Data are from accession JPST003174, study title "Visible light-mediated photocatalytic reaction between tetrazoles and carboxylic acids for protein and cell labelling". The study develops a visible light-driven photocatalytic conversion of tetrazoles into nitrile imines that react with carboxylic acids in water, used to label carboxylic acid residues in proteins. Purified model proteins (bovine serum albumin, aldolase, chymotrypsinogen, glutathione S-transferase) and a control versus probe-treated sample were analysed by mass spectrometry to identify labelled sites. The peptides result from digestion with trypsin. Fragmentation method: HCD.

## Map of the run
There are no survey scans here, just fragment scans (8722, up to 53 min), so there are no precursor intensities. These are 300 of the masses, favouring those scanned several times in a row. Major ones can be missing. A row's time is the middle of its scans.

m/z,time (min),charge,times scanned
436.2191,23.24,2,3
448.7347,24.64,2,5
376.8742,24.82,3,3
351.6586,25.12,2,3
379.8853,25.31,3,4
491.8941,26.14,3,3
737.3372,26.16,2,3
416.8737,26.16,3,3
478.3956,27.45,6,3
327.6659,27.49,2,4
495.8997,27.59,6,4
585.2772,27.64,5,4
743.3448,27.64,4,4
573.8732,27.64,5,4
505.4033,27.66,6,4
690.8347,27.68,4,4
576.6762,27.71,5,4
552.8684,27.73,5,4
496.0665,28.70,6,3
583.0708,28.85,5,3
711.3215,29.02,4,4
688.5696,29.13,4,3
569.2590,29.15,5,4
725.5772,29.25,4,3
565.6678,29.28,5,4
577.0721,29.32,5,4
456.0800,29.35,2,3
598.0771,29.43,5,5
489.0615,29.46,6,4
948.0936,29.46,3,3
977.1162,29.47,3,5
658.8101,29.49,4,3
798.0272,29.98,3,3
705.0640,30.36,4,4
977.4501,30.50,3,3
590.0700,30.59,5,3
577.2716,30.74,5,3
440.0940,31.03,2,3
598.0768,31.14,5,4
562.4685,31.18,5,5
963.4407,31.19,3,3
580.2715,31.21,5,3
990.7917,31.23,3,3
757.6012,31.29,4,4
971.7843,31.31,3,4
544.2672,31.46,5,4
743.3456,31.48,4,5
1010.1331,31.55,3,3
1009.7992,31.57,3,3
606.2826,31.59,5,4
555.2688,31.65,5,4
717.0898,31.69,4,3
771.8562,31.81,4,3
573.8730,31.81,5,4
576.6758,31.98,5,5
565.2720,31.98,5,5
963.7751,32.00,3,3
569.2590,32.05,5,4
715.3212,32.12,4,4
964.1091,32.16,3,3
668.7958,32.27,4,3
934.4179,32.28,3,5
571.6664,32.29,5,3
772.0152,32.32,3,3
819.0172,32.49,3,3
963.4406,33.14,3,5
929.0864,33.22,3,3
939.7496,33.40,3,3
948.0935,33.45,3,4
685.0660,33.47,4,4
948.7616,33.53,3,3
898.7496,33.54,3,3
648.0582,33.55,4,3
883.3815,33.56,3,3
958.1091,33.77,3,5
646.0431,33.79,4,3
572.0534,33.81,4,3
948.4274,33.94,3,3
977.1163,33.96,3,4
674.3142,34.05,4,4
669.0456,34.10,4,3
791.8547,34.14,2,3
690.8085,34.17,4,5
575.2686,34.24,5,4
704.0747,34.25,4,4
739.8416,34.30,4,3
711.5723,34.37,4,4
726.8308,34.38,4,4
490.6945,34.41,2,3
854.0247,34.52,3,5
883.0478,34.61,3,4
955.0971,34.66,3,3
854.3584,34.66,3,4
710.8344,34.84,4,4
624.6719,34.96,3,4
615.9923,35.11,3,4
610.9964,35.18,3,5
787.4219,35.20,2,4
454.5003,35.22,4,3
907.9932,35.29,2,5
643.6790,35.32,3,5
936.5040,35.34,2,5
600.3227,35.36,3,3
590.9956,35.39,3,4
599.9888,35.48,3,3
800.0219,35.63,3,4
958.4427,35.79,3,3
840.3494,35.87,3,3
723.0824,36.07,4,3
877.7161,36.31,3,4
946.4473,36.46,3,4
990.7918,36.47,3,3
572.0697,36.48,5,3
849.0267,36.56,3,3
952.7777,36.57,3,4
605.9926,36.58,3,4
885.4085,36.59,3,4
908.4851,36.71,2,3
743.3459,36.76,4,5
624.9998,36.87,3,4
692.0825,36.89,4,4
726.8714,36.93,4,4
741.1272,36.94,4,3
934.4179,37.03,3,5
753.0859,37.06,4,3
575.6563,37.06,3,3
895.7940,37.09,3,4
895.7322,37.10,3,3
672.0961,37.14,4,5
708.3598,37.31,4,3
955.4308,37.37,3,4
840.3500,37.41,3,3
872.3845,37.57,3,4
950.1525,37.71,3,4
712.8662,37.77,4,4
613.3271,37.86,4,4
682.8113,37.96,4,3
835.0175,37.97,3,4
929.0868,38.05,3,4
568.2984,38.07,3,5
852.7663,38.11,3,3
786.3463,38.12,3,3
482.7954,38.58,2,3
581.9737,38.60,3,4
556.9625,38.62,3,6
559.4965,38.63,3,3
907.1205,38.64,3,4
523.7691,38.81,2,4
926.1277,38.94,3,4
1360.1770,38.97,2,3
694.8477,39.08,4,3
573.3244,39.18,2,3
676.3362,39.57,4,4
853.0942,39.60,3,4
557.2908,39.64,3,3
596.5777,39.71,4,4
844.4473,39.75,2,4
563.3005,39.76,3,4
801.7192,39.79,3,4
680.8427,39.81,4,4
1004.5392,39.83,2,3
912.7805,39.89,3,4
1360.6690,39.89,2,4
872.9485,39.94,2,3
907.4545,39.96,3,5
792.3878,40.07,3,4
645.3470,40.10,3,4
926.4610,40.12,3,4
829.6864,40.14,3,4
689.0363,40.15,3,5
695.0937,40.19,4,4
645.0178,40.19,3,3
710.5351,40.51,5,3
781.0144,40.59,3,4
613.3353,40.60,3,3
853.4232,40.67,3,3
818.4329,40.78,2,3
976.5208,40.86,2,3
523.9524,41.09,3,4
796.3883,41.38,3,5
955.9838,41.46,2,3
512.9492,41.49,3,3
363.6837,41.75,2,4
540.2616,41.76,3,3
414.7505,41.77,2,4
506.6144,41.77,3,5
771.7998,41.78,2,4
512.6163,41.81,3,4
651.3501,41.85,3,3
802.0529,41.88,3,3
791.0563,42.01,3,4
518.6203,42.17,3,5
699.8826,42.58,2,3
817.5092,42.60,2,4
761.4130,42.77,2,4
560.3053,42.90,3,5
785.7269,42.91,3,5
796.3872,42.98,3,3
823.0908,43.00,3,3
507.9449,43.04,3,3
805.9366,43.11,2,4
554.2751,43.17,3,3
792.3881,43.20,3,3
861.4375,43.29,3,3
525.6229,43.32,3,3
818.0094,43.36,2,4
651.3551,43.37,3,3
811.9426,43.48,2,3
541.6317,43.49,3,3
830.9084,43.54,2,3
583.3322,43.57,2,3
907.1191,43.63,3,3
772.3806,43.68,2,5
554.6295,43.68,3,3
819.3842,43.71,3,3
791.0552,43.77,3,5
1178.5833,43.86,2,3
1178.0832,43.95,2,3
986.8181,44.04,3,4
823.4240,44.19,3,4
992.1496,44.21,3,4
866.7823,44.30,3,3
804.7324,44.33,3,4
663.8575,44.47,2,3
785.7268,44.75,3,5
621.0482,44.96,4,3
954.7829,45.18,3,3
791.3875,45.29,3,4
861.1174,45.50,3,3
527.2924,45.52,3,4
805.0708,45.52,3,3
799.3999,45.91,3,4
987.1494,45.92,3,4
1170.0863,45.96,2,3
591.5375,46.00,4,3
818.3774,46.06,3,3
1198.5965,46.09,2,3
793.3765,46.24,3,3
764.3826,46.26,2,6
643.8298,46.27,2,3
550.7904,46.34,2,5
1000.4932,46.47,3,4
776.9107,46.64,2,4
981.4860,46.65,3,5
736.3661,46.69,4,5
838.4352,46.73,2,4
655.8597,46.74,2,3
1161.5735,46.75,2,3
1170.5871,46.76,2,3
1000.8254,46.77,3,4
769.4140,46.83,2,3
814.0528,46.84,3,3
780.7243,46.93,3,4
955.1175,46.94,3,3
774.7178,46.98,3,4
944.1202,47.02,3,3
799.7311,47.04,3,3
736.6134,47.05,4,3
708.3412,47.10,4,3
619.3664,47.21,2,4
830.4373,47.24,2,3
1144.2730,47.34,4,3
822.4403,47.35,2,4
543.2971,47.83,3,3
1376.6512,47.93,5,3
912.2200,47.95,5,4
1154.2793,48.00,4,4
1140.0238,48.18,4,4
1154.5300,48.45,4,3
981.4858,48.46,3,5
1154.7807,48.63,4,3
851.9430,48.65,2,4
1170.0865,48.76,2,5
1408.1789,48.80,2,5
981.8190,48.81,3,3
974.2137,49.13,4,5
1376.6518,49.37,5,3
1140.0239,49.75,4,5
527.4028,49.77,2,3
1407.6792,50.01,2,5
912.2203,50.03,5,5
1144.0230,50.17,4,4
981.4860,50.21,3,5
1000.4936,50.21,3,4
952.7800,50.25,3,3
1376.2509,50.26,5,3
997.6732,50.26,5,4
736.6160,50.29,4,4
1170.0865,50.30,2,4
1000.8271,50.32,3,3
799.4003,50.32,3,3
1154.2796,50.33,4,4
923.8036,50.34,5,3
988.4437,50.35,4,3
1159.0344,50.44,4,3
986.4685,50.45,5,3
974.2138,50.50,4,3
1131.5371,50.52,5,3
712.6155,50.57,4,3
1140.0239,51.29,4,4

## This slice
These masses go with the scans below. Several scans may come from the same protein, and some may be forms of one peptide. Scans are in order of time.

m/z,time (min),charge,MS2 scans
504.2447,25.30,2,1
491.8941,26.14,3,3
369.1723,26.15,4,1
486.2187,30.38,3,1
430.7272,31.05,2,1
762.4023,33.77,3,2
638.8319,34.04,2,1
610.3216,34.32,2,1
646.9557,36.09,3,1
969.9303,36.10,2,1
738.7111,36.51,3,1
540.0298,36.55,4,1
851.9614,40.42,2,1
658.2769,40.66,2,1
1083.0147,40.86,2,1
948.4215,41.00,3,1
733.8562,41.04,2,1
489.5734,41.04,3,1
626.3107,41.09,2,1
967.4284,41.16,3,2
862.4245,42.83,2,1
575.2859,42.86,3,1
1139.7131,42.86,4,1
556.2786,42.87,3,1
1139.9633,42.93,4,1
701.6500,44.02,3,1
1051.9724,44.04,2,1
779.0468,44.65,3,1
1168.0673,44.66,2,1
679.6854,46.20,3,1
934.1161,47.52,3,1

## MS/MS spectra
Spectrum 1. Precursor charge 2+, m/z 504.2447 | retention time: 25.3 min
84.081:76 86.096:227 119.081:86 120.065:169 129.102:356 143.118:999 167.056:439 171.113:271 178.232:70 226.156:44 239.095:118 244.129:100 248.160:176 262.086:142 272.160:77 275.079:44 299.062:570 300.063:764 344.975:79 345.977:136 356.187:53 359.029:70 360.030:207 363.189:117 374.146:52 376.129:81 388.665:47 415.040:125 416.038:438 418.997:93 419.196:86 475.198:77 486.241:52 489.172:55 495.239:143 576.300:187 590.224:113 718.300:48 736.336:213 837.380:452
Peptide call: GLTC(cam)NVDKT
Probability correct: 0.99
Source protein: Colipase (CLPS, A0JNQ7, Bos taurus)
Fragment ions:
84.081: K-NH3 immonium
86.096: L/I immonium
120.065: y1
143.118: a2
171.113: b2
244.129: int. DK
248.160: y2
262.086: int. TC(cam)
272.160: b3
275.079: int. C(cam)N
363.189: y3
376.129: int. TC(cam)N
419.196: y7^2+
475.198: int. TC(cam)NV
495.239: p-H2O^2+
576.300: y5
736.336: y6
837.380: y7

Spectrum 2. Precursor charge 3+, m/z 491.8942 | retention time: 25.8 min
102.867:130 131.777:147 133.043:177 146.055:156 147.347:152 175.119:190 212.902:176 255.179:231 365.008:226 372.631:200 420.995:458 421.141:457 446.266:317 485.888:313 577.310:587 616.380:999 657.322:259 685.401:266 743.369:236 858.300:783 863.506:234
Peptide call: C(cam)C(cam)HREDGLSLAR
Probability correct: 0.90
Source protein: Colipase (CLPS, A0JNQ7, Bos taurus)
Fragment ions:
133.043: a1
175.119: y1
421.141: b6-NH3^2+
446.266: y4
485.888: p-H2O^3+
577.310: y10^2+
616.380: y6
657.322: y11^2+
858.300: b6

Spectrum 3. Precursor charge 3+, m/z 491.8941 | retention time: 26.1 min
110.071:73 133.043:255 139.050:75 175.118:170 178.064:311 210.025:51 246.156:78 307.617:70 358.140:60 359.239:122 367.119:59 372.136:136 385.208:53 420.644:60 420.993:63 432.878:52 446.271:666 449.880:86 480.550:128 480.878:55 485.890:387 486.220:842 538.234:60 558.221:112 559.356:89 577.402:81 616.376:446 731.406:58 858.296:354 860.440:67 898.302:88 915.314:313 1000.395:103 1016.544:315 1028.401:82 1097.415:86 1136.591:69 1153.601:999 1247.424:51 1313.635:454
The same precursor as scan 2 and at about the same time. Recurring here: that scan's b6, y1, y4 and y6.
Peptide call: C(cam)C(cam)HREDGLSLAR
Probability correct: 0.99
Source protein: Colipase (CLPS, A0JNQ7, Bos taurus)
Fragment ions:
110.071: H immonium
133.043: a1
175.118: y1
246.156: y2
307.617: b4^2+
359.239: y3
372.136: b5^2+
385.208: y10^3+
420.644: b6-H2O^2+
446.271: y4
485.890: p-H2O^3+
486.220: p-NH3^3+
538.234: int. HRED
558.221: b9^2+
559.356: y5
616.376: y6
731.406: y7
858.296: b6
860.440: y8
915.314: b7
1016.544: y9
1028.401: b8
1097.415: b9-H2O
1153.601: y10
1313.635: y11

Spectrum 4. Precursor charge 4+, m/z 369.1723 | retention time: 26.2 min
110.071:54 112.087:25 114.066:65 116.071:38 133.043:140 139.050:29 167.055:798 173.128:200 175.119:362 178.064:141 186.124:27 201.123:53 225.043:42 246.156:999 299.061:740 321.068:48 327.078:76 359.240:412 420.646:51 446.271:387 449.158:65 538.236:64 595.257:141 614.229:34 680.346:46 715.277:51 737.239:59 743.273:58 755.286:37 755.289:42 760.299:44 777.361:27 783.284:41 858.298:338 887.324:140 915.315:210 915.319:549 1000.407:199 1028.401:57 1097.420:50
Same neutral mass as scan 3, in a different charge state and at about the same time. The peaks in common include scan 3's b6, b7, b8, y1, y2, y3 and y4.
Peptide call: C(cam)C(cam)HREDGLSLAR
Probability correct: 0.99
Source protein: Colipase (CLPS, A0JNQ7, Bos taurus)
Fragment ions:
110.071: H immonium
112.087: R-NH3 immonium
133.043: a1
173.128: int. LS-CO
175.119: y1
201.123: int. LS
246.156: y2
321.068: b2
359.240: y3
420.646: b6-H2O^2+
446.271: y4
449.158: b7-H2O^2+
538.236: int. HRED
614.229: b4
715.277: a5
743.273: b5
858.298: b6
887.324: a7
915.319: b7
1000.407: a8
1028.401: b8
1097.420: b9-H2O

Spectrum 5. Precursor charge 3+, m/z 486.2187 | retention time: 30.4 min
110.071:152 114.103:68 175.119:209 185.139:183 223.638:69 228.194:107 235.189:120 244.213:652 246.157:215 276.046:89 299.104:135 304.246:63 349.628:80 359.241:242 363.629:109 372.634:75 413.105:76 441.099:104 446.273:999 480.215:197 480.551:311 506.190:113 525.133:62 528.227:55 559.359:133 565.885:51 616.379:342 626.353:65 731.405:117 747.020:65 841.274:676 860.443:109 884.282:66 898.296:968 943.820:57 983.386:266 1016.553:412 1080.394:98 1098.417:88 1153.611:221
Against scan 4, the neutral mass is about 17.03 Da lighter. Shared peaks include that scan's y1, y2, y3 and y4. Shifted by that mass: that scan's b6 to 841.274, b7 to 898.296.
Peptide call: C(pyrocam)C(cam)HREDGLSLAR
Probability correct: 0.90
Source protein: Colipase (CLPS, A0JNQ7, Bos taurus)
Fragment ions:
110.071: H immonium
175.119: y1
223.638: y4^2+
246.157: y2
276.046: a2
299.104: b4^2+
359.241: y3
363.629: b5^2+
413.105: a3
441.099: b3
446.273: y4
480.215: p-H2O^3+
480.551: p-NH3^3+
506.190: b8^2+
559.359: y5
616.379: y6
731.405: y7
841.274: b6
860.443: y8
898.296: b7
1016.553: y9
1080.394: b9-H2O
1098.417: b9
1153.611: y10

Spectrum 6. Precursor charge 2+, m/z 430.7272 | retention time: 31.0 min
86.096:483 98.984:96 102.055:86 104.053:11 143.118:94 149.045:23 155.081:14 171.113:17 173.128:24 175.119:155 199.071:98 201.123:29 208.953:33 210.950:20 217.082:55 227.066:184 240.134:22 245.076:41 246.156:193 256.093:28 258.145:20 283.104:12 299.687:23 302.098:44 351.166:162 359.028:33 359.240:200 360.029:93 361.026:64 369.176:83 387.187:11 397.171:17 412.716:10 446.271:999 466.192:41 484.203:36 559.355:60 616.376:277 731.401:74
Relative to scan 4, the neutral mass is about 613.22 Da lighter. The peaks in common include scan 4's y1, y2, y3 and y4. Moved by the same mass: that scan's b6 to 245.076 (b2 here), b7 to 302.098 (b3 here).
Peptide call: EDGLSLAR
Probability correct: 0.99
Source protein: Colipase (CLPS, A0JNQ7, Bos taurus)
Fragment ions:
86.096: L/I immonium
102.055: a1
143.118: int. GL-CO
171.113: int. GL
173.128: int. LS-CO
175.119: y1
201.123: int. LS
217.082: a2
227.066: b2-H2O
240.134: int. GLS-H2O
245.076: b2
246.156: y2
258.145: int. GLS
299.687: y6-H2O^2+
302.098: b3
359.240: y3
397.171: b4-H2O
446.271: y4
484.203: b5-H2O
559.355: y5
616.376: y6
731.401: y7

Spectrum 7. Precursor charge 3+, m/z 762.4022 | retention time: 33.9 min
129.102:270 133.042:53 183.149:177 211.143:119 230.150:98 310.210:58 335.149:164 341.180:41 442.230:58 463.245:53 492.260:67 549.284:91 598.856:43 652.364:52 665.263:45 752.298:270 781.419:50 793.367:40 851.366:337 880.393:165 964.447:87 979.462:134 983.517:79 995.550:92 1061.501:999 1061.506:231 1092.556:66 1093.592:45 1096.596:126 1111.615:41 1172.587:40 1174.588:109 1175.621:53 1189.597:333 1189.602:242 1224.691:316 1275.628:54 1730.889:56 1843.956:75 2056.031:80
Peptide call: TPDKLQQATLPIVSNTDC(cam)RK
Probability correct: 0.90
Source protein: Chymotrypsinogen B (P00767, Bos taurus)
Fragment ions:
129.102: y1-H2O
133.042: C(cam) immonium
310.210: int. PIV
341.180: int. PDK
442.230: b4
463.245: y3
492.260: b9^2+
793.367: y6
880.393: y7
979.462: y8
983.517: b9
1092.556: y9
1096.596: b10
1172.587: y10-NH3
1189.597: y10
1730.889: y15
1843.956: y16

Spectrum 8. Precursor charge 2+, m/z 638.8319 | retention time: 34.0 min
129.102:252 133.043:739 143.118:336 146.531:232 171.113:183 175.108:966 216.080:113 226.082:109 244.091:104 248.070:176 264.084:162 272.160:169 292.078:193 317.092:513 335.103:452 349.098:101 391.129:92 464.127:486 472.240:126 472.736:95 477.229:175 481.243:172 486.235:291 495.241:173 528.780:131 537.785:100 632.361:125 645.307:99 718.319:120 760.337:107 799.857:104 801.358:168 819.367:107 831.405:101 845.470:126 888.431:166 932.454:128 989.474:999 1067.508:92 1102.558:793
Relative to scan 1, this peptide measures about 269.17 Da heavier. The peaks in common include that scan's b2 and b3. Shifted by that mass: that scan's y3 to 632.361 (y6 here), y5 to 845.470 (y8 here).
Peptide call: GLTC(cam)NVDKTIVG
Probability correct: 0.99
Source protein: Colipase (CLPS, A0JNQ7, Bos taurus)
Fragment ions:
133.043: C(cam) immonium
143.118: a2
171.113: b2
175.108: y2
272.160: b3
486.235: b9-H2O^2+
495.241: b9^2+
632.361: y6
645.307: b6
760.337: b7
845.470: y8
888.431: b8
989.474: b9
1102.558: b10

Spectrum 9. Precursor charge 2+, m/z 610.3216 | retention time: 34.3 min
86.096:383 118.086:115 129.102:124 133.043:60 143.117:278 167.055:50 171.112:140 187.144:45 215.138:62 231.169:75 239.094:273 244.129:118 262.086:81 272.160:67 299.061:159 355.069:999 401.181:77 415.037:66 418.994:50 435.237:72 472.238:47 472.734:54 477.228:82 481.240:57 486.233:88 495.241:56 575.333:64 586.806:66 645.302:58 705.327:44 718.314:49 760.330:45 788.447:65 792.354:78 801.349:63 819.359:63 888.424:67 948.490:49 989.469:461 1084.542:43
Against scan 8, the neutral mass is about 57.02 Da lighter. Recurring here: scan 8's b2, b3, b6, b7, b8, b9 and b9^2+. Moved by the same mass: that scan's y2 to 118.086 (y1 here), y6 to 575.333 (y5 here), y8 to 788.447 (y7 here).
Peptide call: GLTC(cam)NVDKTIV
Probability correct: 0.99
Source protein: Colipase (CLPS, A0JNQ7, Bos taurus)
Fragment ions:
86.096: L/I immonium
118.086: y1
133.043: C(cam) immonium
143.117: a2
171.112: b2
187.144: int. LT-CO
215.138: int. LT
231.169: y2
244.129: int. DK
262.086: int. TC(cam)
272.160: b3
486.233: b9-H2O^2+
495.241: b9^2+
575.333: y5
645.302: b6
760.330: b7
788.447: y7
888.424: b8
948.490: y8
989.469: b9
1084.542: b10-H2O

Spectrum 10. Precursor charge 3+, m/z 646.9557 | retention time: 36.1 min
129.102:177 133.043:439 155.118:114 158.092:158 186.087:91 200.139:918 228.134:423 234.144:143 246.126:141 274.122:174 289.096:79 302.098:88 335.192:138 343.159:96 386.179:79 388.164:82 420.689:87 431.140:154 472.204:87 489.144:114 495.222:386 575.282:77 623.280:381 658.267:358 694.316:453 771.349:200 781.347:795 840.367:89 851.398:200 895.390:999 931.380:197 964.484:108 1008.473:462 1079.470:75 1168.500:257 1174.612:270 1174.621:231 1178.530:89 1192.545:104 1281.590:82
Peptide call: NLDEGELC(cam)LNSAQC(cam)TSK
Probability correct: 0.99
Source protein: Colipase (CLPS, A0JNQ7, Bos taurus)
Fragment ions:
129.102: y1-H2O
133.043: C(cam) immonium
200.139: a2
228.134: b2
234.144: y2
246.126: int. LC(cam)-CO
274.122: int. LC(cam)
289.096: int. QC(cam)
302.098: int. DEG
335.192: y3
343.159: b3
388.164: int. C(cam)LN
431.140: int. DEGE
472.204: b4
495.222: y4
623.280: y5
658.267: b6
694.316: y6
771.349: b7
781.347: y7
895.390: y8
931.380: b8
1008.473: y9
1168.500: y10
1281.590: y11

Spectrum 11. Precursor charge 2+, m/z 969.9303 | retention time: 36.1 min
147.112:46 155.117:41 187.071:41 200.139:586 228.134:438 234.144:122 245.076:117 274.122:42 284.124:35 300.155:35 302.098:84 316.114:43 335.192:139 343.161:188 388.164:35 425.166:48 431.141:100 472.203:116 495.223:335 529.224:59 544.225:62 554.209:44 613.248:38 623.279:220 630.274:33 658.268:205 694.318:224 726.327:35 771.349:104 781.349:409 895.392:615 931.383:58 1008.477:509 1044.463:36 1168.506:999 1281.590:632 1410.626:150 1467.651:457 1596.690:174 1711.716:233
The same neutral mass as scan 10, at another charge and at about the same time. The peaks in common include that scan's y4, y5, y6, y7, y8, y9, y10 and y11.
Peptide call: NLDEGELC(cam)LNSAQC(cam)TSK
Probability correct: 0.99
Source protein: Colipase (CLPS, A0JNQ7, Bos taurus)
Fragment ions:
147.112: y1
187.071: int. EG
200.139: a2
228.134: b2
234.144: y2
245.076: int. DE
274.122: int. LC(cam)
300.155: int. GEL
302.098: int. DEG
316.114: int. EGE
335.192: y3
343.161: b3
388.164: int. C(cam)LN
431.141: int. DEGE
472.203: b4
495.223: y4
529.224: b5
623.279: y5
630.274: a6
658.268: b6
694.318: y6
771.349: b7
781.349: y7
895.392: y8
931.383: b8
1008.477: y9
1044.463: b9
1168.506: y10
1281.590: y11
1410.626: y12
1467.651: y13
1596.690: y14
1711.716: y15

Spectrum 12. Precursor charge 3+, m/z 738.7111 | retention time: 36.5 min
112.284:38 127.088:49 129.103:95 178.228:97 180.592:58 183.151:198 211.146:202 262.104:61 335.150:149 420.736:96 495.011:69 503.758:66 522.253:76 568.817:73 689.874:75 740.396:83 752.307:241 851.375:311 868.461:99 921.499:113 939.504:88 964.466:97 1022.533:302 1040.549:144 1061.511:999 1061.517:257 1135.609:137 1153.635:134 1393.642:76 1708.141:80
Peptide call: TPDK(cam)LQQATLPIVSNTDC(cam)R
Probability correct: 0.30
Alternatives: (cam)-TPDKLQQATLPIVSNTDC(cam)R [0.25]; TPD(cam)KLQQATLPIVSNTDC(cam)R [0.15]
The site of the modification is ambiguous.
Source protein: Chymotrypsinogen B (P00767, Bos taurus), if the peptide is right
Fragment ions, assuming the first:
183.151: int. LP-CO
211.146: int. LP
335.150: y2
522.253: y9-H2O^2+
568.817: b10-NH3^2+
740.396: b6
752.307: y6
851.375: y7
868.461: b7
921.499: b8-H2O
939.504: b8
964.466: y8
1022.533: b9-H2O
1040.549: b9
1061.511: y9
1135.609: b10-H2O
1153.635: b10

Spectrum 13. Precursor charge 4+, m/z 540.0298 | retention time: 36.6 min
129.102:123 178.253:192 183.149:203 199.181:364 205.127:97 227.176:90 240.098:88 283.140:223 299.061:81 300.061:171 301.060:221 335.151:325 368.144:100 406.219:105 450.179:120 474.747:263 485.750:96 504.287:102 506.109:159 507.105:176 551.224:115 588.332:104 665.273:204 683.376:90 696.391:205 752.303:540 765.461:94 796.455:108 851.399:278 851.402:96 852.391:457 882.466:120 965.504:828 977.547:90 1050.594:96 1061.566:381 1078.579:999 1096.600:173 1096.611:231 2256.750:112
Compared with scan 7, the neutral mass is about 128.09 Da lighter. Shared peaks include that scan's b10. Shifted by that mass: scan 7's y3 to 335.151 (y2 here), y6 to 665.273 (y5 here), y7 to 752.303 (y6 here).
Peptide call: TPDKLQQATLPIVSNTDC(cam)R
Probability correct: 0.99
Source protein: Chymotrypsinogen B (P00767, Bos taurus)
Fragment ions:
335.151: y2
368.144: y6-NH3^2+
406.219: b7^2+
450.179: y3
551.224: y4
588.332: b11-H2O^2+
665.273: y5
683.376: b6
752.303: y6
882.466: b8
965.504: b9-H2O
1078.579: b10-H2O
1096.600: b10

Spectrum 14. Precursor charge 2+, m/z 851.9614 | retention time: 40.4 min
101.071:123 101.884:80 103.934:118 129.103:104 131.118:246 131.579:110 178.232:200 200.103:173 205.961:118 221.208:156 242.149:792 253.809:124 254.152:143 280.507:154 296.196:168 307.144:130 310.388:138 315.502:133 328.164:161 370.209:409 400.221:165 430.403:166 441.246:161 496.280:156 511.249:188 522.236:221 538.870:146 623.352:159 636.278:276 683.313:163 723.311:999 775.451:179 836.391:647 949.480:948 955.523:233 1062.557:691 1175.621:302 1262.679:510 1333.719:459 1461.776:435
Peptide call: LQQASLLLLSNTNC(cam)K
Probability correct: 0.75
Fragment ions:
101.071: Q immonium
129.103: y1-H2O
200.103: int. QA
242.149: b2
307.144: y2
328.164: int. QQA
370.209: b3
400.221: int. QASL
441.246: b4
511.249: b5-NH3
522.236: y4
623.352: b6-H2O
636.278: y5
723.311: y6
836.391: y7
949.480: y8
1062.557: y9
1262.679: y11
1333.719: y12
1461.776: y13

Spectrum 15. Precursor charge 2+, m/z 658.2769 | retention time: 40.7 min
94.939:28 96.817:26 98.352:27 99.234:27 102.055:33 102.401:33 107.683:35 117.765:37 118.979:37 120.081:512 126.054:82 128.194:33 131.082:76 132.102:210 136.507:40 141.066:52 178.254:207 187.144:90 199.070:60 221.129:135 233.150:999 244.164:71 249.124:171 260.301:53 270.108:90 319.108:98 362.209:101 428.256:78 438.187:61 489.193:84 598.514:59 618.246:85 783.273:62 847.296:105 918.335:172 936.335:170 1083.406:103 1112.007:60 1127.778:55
Peptide call: ASENSEC(cam)SAFTL
Probability correct: 0.90
Source protein: Colipase (CLPS, A0JNQ7, Bos taurus)
Fragment ions:
102.055: E immonium
120.081: F immonium
131.082: a2
132.102: y1
141.066: b2-H2O
221.129: int. FT-CO
233.150: y2
249.124: int. FT
270.108: b3-H2O
319.108: int. C(cam)SA
362.209: y3-H2O
489.193: b5
847.296: b8-H2O
918.335: b9-H2O
936.335: b9
1083.406: b10

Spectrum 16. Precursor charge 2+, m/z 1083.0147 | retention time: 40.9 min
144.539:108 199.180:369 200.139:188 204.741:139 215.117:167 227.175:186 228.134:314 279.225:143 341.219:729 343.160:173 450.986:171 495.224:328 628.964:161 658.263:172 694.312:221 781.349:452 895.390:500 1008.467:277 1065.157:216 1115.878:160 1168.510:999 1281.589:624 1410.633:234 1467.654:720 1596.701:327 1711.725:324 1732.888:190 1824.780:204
Compared with scan 11, this peptide measures about 226.17 Da heavier. Recurring here: that scan's y8, y9, y10, y11, y12, y13, y14 and y15.
Peptide call: IINLDEGELC(cam)LNSAQC(cam)TSK
Probability correct: 0.99
Source protein: Colipase (CLPS, A0JNQ7, Bos taurus)
Fragment ions:
199.180: a2
200.139: int. IN-CO
227.175: b2
228.134: int. IN
341.219: b3
343.160: int. NLD
495.224: y4
694.312: y6
781.349: y7
895.390: y8
1008.467: y9
1168.510: y10
1281.589: y11
1410.633: y12
1467.654: y13
1596.701: y14
1711.725: y15
1824.780: y16

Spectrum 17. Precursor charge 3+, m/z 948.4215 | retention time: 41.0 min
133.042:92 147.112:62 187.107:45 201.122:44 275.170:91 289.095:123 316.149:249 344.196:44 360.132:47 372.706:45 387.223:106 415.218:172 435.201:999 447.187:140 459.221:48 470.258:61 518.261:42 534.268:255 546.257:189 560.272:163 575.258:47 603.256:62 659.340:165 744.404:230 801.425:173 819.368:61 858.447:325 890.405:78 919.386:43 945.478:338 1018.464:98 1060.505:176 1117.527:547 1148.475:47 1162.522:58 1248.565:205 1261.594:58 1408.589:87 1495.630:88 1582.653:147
Peptide call: VTDVMIC(cam)AGASGVSSC(cam)MGDSGGPLVC(cam)QK
Probability correct: 0.99
Source protein: Chymotrypsinogen B (P00767, Bos taurus)
Fragment ions:
133.042: C(cam) immonium
147.112: y1
187.107: int. VS
201.122: b2
275.170: y2
289.095: int. C(cam)Q
316.149: b3
344.196: int. VMI
360.132: int. C(cam)AGA
372.706: y6^2+
387.223: a4
415.218: b4
435.201: y3
447.187: int. TDVM
518.261: a5
534.268: y4
546.257: b5
659.340: b6
744.404: y6
801.425: y7
819.368: b7
858.447: y8
890.405: b8
945.478: y9
1018.464: b10
1060.505: y10
1117.527: y11
1162.522: b12
1248.565: y12
1261.594: b13
1408.589: y13
1495.630: y14
1582.653: y15

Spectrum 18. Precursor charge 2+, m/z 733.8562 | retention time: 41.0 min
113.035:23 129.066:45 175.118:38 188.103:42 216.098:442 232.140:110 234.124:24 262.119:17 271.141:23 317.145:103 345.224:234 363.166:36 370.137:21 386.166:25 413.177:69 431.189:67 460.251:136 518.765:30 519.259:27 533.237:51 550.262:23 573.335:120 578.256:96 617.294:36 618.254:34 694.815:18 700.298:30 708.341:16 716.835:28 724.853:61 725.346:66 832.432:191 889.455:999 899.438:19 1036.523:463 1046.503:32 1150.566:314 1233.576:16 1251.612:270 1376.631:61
Peptide call: TNTNFGVC(cam)LDLGR
Probability correct: 0.99
Source protein: Colipase (CLPS, A0JNQ7, Bos taurus)
Fragment ions:
175.118: y1
188.103: a2
216.098: b2
232.140: y2
234.124: int. NF-CO
262.119: int. NF
317.145: b3
345.224: y3
363.166: int. TNF
413.177: b4-H2O
431.189: b4
460.251: y4
518.765: y9^2+
550.262: a5
573.335: y5
578.256: b5
618.254: b6-NH3
724.853: p-H2O^2+
725.346: p-NH3^2+
832.432: y7
889.455: y8
1036.523: y9
1150.566: y10
1251.612: y11

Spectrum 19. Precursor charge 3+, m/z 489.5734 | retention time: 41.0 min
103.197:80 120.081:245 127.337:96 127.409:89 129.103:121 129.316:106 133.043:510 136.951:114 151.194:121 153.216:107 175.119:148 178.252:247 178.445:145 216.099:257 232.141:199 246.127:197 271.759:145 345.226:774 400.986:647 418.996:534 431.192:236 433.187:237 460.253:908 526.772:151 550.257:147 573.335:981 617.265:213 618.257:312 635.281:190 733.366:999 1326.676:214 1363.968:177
Same neutral mass as scan 18, in a different charge state and at about the same time. The peaks in common include scan 18's b2, b4, y1, y2, y3, y4 and y5.
Peptide call: TNTNFGVC(cam)LDLGR
Probability correct: 0.99
Source protein: Colipase (CLPS, A0JNQ7, Bos taurus)
Fragment ions:
120.081: F immonium
133.043: C(cam) immonium
175.119: y1
216.099: b2
232.141: y2
345.226: y3
431.192: b4
460.253: y4
573.335: y5
617.265: b6-H2O
618.257: b6-NH3
635.281: b6
733.366: y6

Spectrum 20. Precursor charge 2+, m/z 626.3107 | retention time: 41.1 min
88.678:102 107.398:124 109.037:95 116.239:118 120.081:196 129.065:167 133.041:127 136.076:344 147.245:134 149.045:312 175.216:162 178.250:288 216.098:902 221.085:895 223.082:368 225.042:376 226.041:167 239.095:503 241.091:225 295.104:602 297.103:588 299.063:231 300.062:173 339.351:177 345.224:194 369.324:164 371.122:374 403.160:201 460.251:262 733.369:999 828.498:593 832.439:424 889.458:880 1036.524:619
Compared with scan 18, the neutral mass is about 215.09 Da lighter. Recurring here: that scan's b2, y3, y4, y7, y8 and y9.
Peptide call: TNFGVC(cam)LDLGR
Probability correct: 0.99
Source protein: Colipase (CLPS, A0JNQ7, Bos taurus)
Fragment ions:
120.081: F immonium
216.098: b2
345.224: y3
403.160: b4-NH3
460.251: y4
733.369: y6
832.439: y7
889.458: y8
1036.524: y9

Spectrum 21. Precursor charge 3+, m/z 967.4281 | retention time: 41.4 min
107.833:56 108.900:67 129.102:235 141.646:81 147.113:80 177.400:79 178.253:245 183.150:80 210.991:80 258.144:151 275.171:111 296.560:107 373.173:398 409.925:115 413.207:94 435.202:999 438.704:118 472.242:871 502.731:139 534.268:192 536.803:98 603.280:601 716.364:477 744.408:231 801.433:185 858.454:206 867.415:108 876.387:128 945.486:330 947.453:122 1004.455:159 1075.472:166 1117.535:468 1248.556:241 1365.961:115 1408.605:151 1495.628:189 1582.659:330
Against scan 17, the neutral mass is about 57.02 Da heavier. The peaks in common include that scan's y7, y8, y9, y11, y12, y13, y14 and y15. Shifted by that mass: that scan's b2 to 258.144, b3 to 373.173, b4 to 472.242, b5 to 603.280, b6 to 716.364.
Peptide call: (cam)-VTDVMIC(cam)AGASGVSSC(cam)MGDSGGPLVC(cam)QK
Probability correct: 0.75
Source protein: Chymotrypsinogen B (P00767, Bos taurus), if the peptide is right
Fragment ions:
129.102: a1
147.113: y1
258.144: b2
275.171: y2
373.173: b3
435.202: y3
472.242: b4
534.268: y4
603.280: b5
716.364: b6
744.408: y6
801.433: y7
858.454: y8
876.387: b7
945.486: y9
1004.455: b9
1075.472: b10
1117.535: y11
1248.556: y12
1408.605: y13
1495.628: y14
1582.659: y15

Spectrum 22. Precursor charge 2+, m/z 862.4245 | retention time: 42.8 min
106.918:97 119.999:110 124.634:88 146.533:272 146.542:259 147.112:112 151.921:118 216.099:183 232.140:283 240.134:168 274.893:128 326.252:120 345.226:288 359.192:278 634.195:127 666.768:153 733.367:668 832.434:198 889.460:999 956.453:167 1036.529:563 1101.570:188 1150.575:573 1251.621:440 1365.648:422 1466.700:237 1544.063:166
Relative to scan 19, this peptide measures about 257.14 Da heavier. The peaks in common include scan 19's y2, y3 and y6.
Peptide call: GSITNTNFGVC(cam)LDLGR
Probability correct: 0.99
Source protein: Colipase (CLPS, A0JNQ7, Bos taurus)
Fragment ions:
216.099: int. TN
232.140: y2
240.134: b3-H2O
345.226: y3
359.192: b4
733.367: y6
832.434: y7
889.460: y8
1036.529: y9
1150.575: y10
1251.621: y11
1365.648: y12
1466.700: y13

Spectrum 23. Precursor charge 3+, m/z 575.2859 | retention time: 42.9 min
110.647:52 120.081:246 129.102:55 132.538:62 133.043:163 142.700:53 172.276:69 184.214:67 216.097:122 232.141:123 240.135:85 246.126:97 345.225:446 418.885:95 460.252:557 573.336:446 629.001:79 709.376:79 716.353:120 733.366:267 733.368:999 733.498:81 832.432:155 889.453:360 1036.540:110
Same neutral mass as scan 22, in a different charge state and at about the same time. Shared peaks include that scan's y2, y3, y6, y7 and y8.
Peptide call: GSITNTNFGVC(cam)LDLGR
Probability correct: 0.99
Source protein: Colipase (CLPS, A0JNQ7, Bos taurus)
Fragment ions:
120.081: F immonium
133.043: C(cam) immonium
216.097: int. TN
232.141: y2
240.135: b3-H2O
345.225: y3
460.252: y4
573.336: y5
733.366: y6
832.432: y7
889.453: y8

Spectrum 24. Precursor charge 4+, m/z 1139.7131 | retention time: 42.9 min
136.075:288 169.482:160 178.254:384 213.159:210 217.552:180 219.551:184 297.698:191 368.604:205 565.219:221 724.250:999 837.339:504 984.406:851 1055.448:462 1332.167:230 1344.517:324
Peptide call: VLVDNPYTNNYSYSC(cam)SNNEITC(cam)SSENNAC(cam)EAFIC(cam)NC(cam)DR as its M+1 isotope
Probability correct: 0.55
Source protein: Phospholipase A2 (PLA2G1B, P00593, Bos taurus), if the peptide is right
Fragment ions:
136.075: Y immonium
213.159: b2
724.250: y5
837.339: y6
984.406: y7
1055.448: y8
1344.517: y10

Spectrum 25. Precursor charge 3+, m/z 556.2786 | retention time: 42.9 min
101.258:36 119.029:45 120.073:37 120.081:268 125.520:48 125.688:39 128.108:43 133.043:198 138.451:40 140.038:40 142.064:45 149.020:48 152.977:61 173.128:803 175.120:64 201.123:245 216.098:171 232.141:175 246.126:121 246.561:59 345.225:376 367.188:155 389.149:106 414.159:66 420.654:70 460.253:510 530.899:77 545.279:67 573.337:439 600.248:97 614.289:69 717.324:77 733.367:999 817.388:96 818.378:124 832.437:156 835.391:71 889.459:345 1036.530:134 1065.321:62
Compared with scan 22, the neutral mass is about 57.02 Da lighter. Recurring here: that scan's y2, y3, y6, y7, y8 and y9.
Peptide call: SITNTNFGVC(cam)LDLGR
Probability correct: 0.99
Source protein: Colipase (CLPS, A0JNQ7, Bos taurus)
Fragment ions:
120.081: F immonium
133.043: C(cam) immonium
173.128: a2
175.120: y1
201.123: b2
216.098: int. TN
232.141: y2
345.225: y3
367.188: y6^2+
389.149: int. C(cam)LD
460.253: y4
573.337: y5
733.367: y6
817.388: b8-H2O
832.437: y7
835.391: b8
889.459: y8
1036.530: y9

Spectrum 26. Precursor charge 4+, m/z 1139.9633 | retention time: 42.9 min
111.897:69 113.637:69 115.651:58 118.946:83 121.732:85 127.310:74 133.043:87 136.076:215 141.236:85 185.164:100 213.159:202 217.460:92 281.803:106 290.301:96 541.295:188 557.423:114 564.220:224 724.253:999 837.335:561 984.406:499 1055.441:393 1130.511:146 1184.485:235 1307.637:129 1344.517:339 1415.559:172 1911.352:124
Peptide call: VLVDNPYTNNYSYSC(cam)SNNEITC(cam)SSENNAC(cam)EAFIC(cam)NC(cam)DR as its M+2 isotope
Probability correct: 0.85
Source protein: Phospholipase A2 (PLA2G1B, P00593, Bos taurus)
Fragment ions:
133.043: C(cam) immonium
136.076: Y immonium
185.164: a2
213.159: b2
541.295: b5
564.220: y4
724.253: y5
837.335: y6
984.406: y7
1055.441: y8
1184.485: y9
1344.517: y10
1415.559: y11

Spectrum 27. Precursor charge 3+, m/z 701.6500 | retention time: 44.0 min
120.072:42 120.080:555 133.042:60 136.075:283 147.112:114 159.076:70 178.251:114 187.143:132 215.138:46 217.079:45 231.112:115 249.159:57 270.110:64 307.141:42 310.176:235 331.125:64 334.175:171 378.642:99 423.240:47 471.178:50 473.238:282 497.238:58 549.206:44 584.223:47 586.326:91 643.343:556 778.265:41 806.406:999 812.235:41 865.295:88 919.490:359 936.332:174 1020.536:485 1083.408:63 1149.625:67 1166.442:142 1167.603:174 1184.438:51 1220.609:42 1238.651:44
Against scan 15, this peptide measures about 787.39 Da heavier. Shared peaks include that scan's b9 and b10. Shifted by that mass: that scan's y1 to 919.490 (y7 here), y2 to 1020.536 (y8 here).
Peptide call: ASENSEC(cam)SAFTLYGIYYK
Probability correct: 0.99
Source protein: Colipase (CLPS, A0JNQ7, Bos taurus)
Fragment ions:
120.080: F immonium
133.042: C(cam) immonium
136.075: Y immonium
147.112: y1
159.076: b2
187.143: int. TL-CO
215.138: int. TL
217.079: int. SE
270.110: b3-H2O
310.176: y2
331.125: int. SEN
334.175: int. LYG
471.178: b5-H2O
473.238: y3
497.238: int. YGIY
586.326: y4
643.343: y5
778.265: b7
806.406: y6
865.295: b8
919.490: y7
936.332: b9
1020.536: y8
1083.408: b10
1166.442: b11-H2O
1167.603: y9
1184.438: b11
1238.651: y10

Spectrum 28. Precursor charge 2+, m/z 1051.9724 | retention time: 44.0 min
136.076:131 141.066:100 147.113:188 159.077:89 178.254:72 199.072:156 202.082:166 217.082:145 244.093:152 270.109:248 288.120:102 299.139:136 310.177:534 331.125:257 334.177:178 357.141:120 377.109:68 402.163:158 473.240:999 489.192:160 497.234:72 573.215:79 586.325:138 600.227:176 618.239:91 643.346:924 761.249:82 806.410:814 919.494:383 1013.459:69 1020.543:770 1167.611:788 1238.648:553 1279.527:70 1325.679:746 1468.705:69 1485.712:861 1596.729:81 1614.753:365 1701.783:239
Same neutral mass as scan 27, at another charge and at about the same time. The peaks in common include scan 27's y3, y4, y5, y6, y7, y8, y9 and y10.
Peptide call: ASENSEC(cam)SAFTLYGIYYK
Probability correct: 0.99
Source protein: Colipase (CLPS, A0JNQ7, Bos taurus)
Fragment ions:
136.076: Y immonium
141.066: b2-H2O
147.113: y1
159.077: b2
199.072: int. SE-H2O
202.082: int. NS
217.082: int. SE
244.093: int. EN
270.109: b3-H2O
288.120: b3
310.177: y2
331.125: int. SEN
334.177: int. LYG
402.163: b4
473.240: y3
489.192: b5
586.325: y4
600.227: b6-H2O
618.239: b6
643.346: y5
761.249: b7-NH3
806.410: y6
919.494: y7
1020.543: y8
1167.611: y9
1238.648: y10
1279.527: b12-H2O
1325.679: y11
1485.712: y12
1614.753: y13
1701.783: y14

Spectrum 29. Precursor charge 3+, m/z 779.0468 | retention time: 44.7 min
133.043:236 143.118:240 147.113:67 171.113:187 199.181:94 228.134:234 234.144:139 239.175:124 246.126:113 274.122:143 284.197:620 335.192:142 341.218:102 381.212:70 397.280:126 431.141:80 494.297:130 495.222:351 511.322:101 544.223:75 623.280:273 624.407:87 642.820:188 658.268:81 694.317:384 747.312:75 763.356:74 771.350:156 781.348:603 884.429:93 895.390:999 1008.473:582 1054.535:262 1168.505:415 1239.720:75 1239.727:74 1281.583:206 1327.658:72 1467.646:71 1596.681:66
Against scan 16, the neutral mass is about 170.10 Da heavier. Shared peaks include that scan's y6, y7, y8, y9, y10, y11, y13 and y14. Moved by the same mass: scan 16's b2 to 397.280 (b4 here), b3 to 511.322 (b5 here).
Peptide call: GIIINLDEGELC(cam)LNSAQC(cam)TSK
Probability correct: 0.99
Source protein: Colipase (CLPS, A0JNQ7, Bos taurus)
Fragment ions:
133.043: C(cam) immonium
143.118: a2
147.113: y1
171.113: b2
228.134: int. IN
234.144: y2
246.126: int. LC(cam)-CO
274.122: int. LC(cam)
284.197: b3
335.192: y3
341.218: int. IIN
397.280: b4
431.141: int. DEGE
494.297: b5-NH3
495.222: y4
511.322: b5
623.280: y5
624.407: b6
694.317: y6
781.348: y7
895.390: y8
1008.473: y9
1054.535: b10
1168.505: y10
1281.583: y11
1327.658: b12
1467.646: y13
1596.681: y14

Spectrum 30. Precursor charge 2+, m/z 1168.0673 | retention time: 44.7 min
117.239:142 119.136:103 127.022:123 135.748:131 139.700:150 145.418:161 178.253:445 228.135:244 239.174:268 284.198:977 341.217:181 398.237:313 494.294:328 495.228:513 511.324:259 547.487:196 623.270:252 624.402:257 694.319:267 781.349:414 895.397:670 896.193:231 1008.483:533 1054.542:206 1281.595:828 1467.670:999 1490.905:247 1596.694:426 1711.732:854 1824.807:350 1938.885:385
The same neutral mass as scan 29, at another charge and at about the same time. Recurring here: scan 29's y5, y6, y7, y8, y9, y11, y13 and y14.
Peptide call: GIIINLDEGELC(cam)LNSAQC(cam)TSK
Probability correct: 0.99
Source protein: Colipase (CLPS, A0JNQ7, Bos taurus)
Fragment ions:
228.135: int. IN
284.198: b3
341.217: int. IIN
494.294: b5-NH3
495.228: y4
511.324: b5
623.270: y5
624.402: b6
694.319: y6
781.349: y7
895.397: y8
1008.483: y9
1054.542: b10
1281.595: y11
1467.670: y13
1596.694: y14
1711.732: y15
1824.807: y16
1938.885: y17

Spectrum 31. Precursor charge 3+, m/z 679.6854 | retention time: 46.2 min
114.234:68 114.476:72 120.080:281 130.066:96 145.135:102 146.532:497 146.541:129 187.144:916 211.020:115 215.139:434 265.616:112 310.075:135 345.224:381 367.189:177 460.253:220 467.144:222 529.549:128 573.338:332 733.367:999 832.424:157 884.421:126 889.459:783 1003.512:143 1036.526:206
Compared with scan 23, this peptide measures about 313.20 Da heavier. Shared peaks include that scan's y3, y4, y5, y6 and y8.
Peptide call: TIVGSITNTNFGVC(cam)LDLGR
Probability correct: 0.90
Source protein: Colipase (CLPS, A0JNQ7, Bos taurus)
Fragment ions:
120.080: F immonium
187.144: a2
215.139: b2
345.224: y3
367.189: y6^2+
460.253: y4
573.338: y5
733.367: y6
889.459: y8
1036.526: y9

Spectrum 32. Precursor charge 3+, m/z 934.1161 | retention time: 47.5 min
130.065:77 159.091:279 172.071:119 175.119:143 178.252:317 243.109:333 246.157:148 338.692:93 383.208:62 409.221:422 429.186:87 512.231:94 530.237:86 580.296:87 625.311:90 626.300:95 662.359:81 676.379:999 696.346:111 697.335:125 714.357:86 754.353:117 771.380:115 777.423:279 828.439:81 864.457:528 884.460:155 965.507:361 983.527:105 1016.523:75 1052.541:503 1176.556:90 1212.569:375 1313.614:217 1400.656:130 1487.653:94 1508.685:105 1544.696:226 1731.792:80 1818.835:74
Peptide call: NGAWTLAGIVSWGSSTC(cam)STSTPAVYAR
Probability correct: 0.99
Source protein: Chymotrypsinogen B (P00767, Bos taurus)
Fragment ions:
159.091: W immonium
172.071: b2
175.119: y1
243.109: b3
246.157: y2
338.692: y6^2+
409.221: y3
429.186: b4
512.231: b5-H2O
530.237: b5
625.311: b6-H2O
626.300: b6-NH3
676.379: y6
696.346: b7-H2O
697.335: b7-NH3
714.357: b7
754.353: b8-NH3
771.380: b8
777.423: y7
864.457: y8
884.460: b9
965.507: y9
983.527: b10
1052.541: y10
1212.569: y11
1313.614: y12
1400.656: y13
1544.696: y15
1731.792: b17-NH3
1818.835: b18-NH3

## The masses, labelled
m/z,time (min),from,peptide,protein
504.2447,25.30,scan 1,GLTC(cam)NVDKT,CLPS
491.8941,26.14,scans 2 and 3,C(cam)C(cam)HREDGLSLAR,CLPS
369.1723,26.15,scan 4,C(cam)C(cam)HREDGLSLAR,CLPS
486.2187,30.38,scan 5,C(pyrocam)C(cam)HREDGLSLAR,CLPS
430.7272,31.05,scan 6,EDGLSLAR,CLPS
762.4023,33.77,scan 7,TPDKLQQATLPIVSNTDC(cam)RK,Chymotrypsinogen B (P00767)
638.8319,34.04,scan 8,GLTC(cam)NVDKTIVG,CLPS
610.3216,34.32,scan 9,GLTC(cam)NVDKTIV,CLPS
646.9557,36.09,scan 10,NLDEGELC(cam)LNSAQC(cam)TSK,CLPS
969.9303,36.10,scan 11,NLDEGELC(cam)LNSAQC(cam)TSK,CLPS
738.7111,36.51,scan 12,TPDK(cam)LQQATLPIVSNTDC(cam)R (only a guess),"Chymotrypsinogen B (P00767), if the peptide is right"
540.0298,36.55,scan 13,TPDKLQQATLPIVSNTDC(cam)R,Chymotrypsinogen B (P00767)
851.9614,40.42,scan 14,LQQASLLLLSNTNC(cam)K (uncertain),-
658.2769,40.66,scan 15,ASENSEC(cam)SAFTL,CLPS
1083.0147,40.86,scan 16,IINLDEGELC(cam)LNSAQC(cam)TSK,CLPS
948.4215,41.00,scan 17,VTDVMIC(cam)AGASGVSSC(cam)MGDSGGPLVC(cam)QK,Chymotrypsinogen B (P00767)
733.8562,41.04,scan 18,TNTNFGVC(cam)LDLGR,CLPS
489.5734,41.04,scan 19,TNTNFGVC(cam)LDLGR,CLPS
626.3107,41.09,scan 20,TNFGVC(cam)LDLGR,CLPS
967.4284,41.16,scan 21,(cam)-VTDVMIC(cam)AGASGVSSC(cam)MGDSGGPLVC(cam)QK (uncertain),"Chymotrypsinogen B (P00767), if the peptide is right"
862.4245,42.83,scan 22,GSITNTNFGVC(cam)LDLGR,CLPS
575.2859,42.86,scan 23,GSITNTNFGVC(cam)LDLGR,CLPS
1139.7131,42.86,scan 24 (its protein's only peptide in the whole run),VLVDNPYTNNYSYSC(cam)SNNEITC(cam)SSENNAC(cam)EAFIC(cam)NC(cam)DR as its M+1 isotope (uncertain),"PLA2G1B, if the peptide is right (rests on one peptide)"
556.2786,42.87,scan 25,SITNTNFGVC(cam)LDLGR,CLPS
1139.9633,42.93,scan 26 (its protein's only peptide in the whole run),VLVDNPYTNNYSYSC(cam)SNNEITC(cam)SSENNAC(cam)EAFIC(cam)NC(cam)DR as its M+2 isotope,PLA2G1B (rests on one peptide)
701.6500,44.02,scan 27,ASENSEC(cam)SAFTLYGIYYK,CLPS
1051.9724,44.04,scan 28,ASENSEC(cam)SAFTLYGIYYK,CLPS
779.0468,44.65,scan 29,GIIINLDEGELC(cam)LNSAQC(cam)TSK,CLPS
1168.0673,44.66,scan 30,GIIINLDEGELC(cam)LNSAQC(cam)TSK,CLPS
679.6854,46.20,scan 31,TIVGSITNTNFGVC(cam)LDLGR,CLPS
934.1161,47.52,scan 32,NGAWTLAGIVSWGSSTC(cam)STSTPAVYAR,Chymotrypsinogen B (P00767)

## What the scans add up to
- Scans 1, 2, 3, 4, 5, 6, 8, 9, 10, 11, 15, 16, 18, 19, 20, 22, 23, 25, 27, 28, 29, 30 and 31: 15 peptides of Colipase (CLPS, A0JNQ7, Bos taurus). These scans cover residues 23-55, 60-77 and 83-109 of its 112 residues.
- Scans 7, 13, 17 and 32: 4 peptides of Chymotrypsinogen B (P00767, Bos taurus). These scans cover residues 151-170 and 176-230 of its 245 residues. Scans 12 and 21 may belong here too.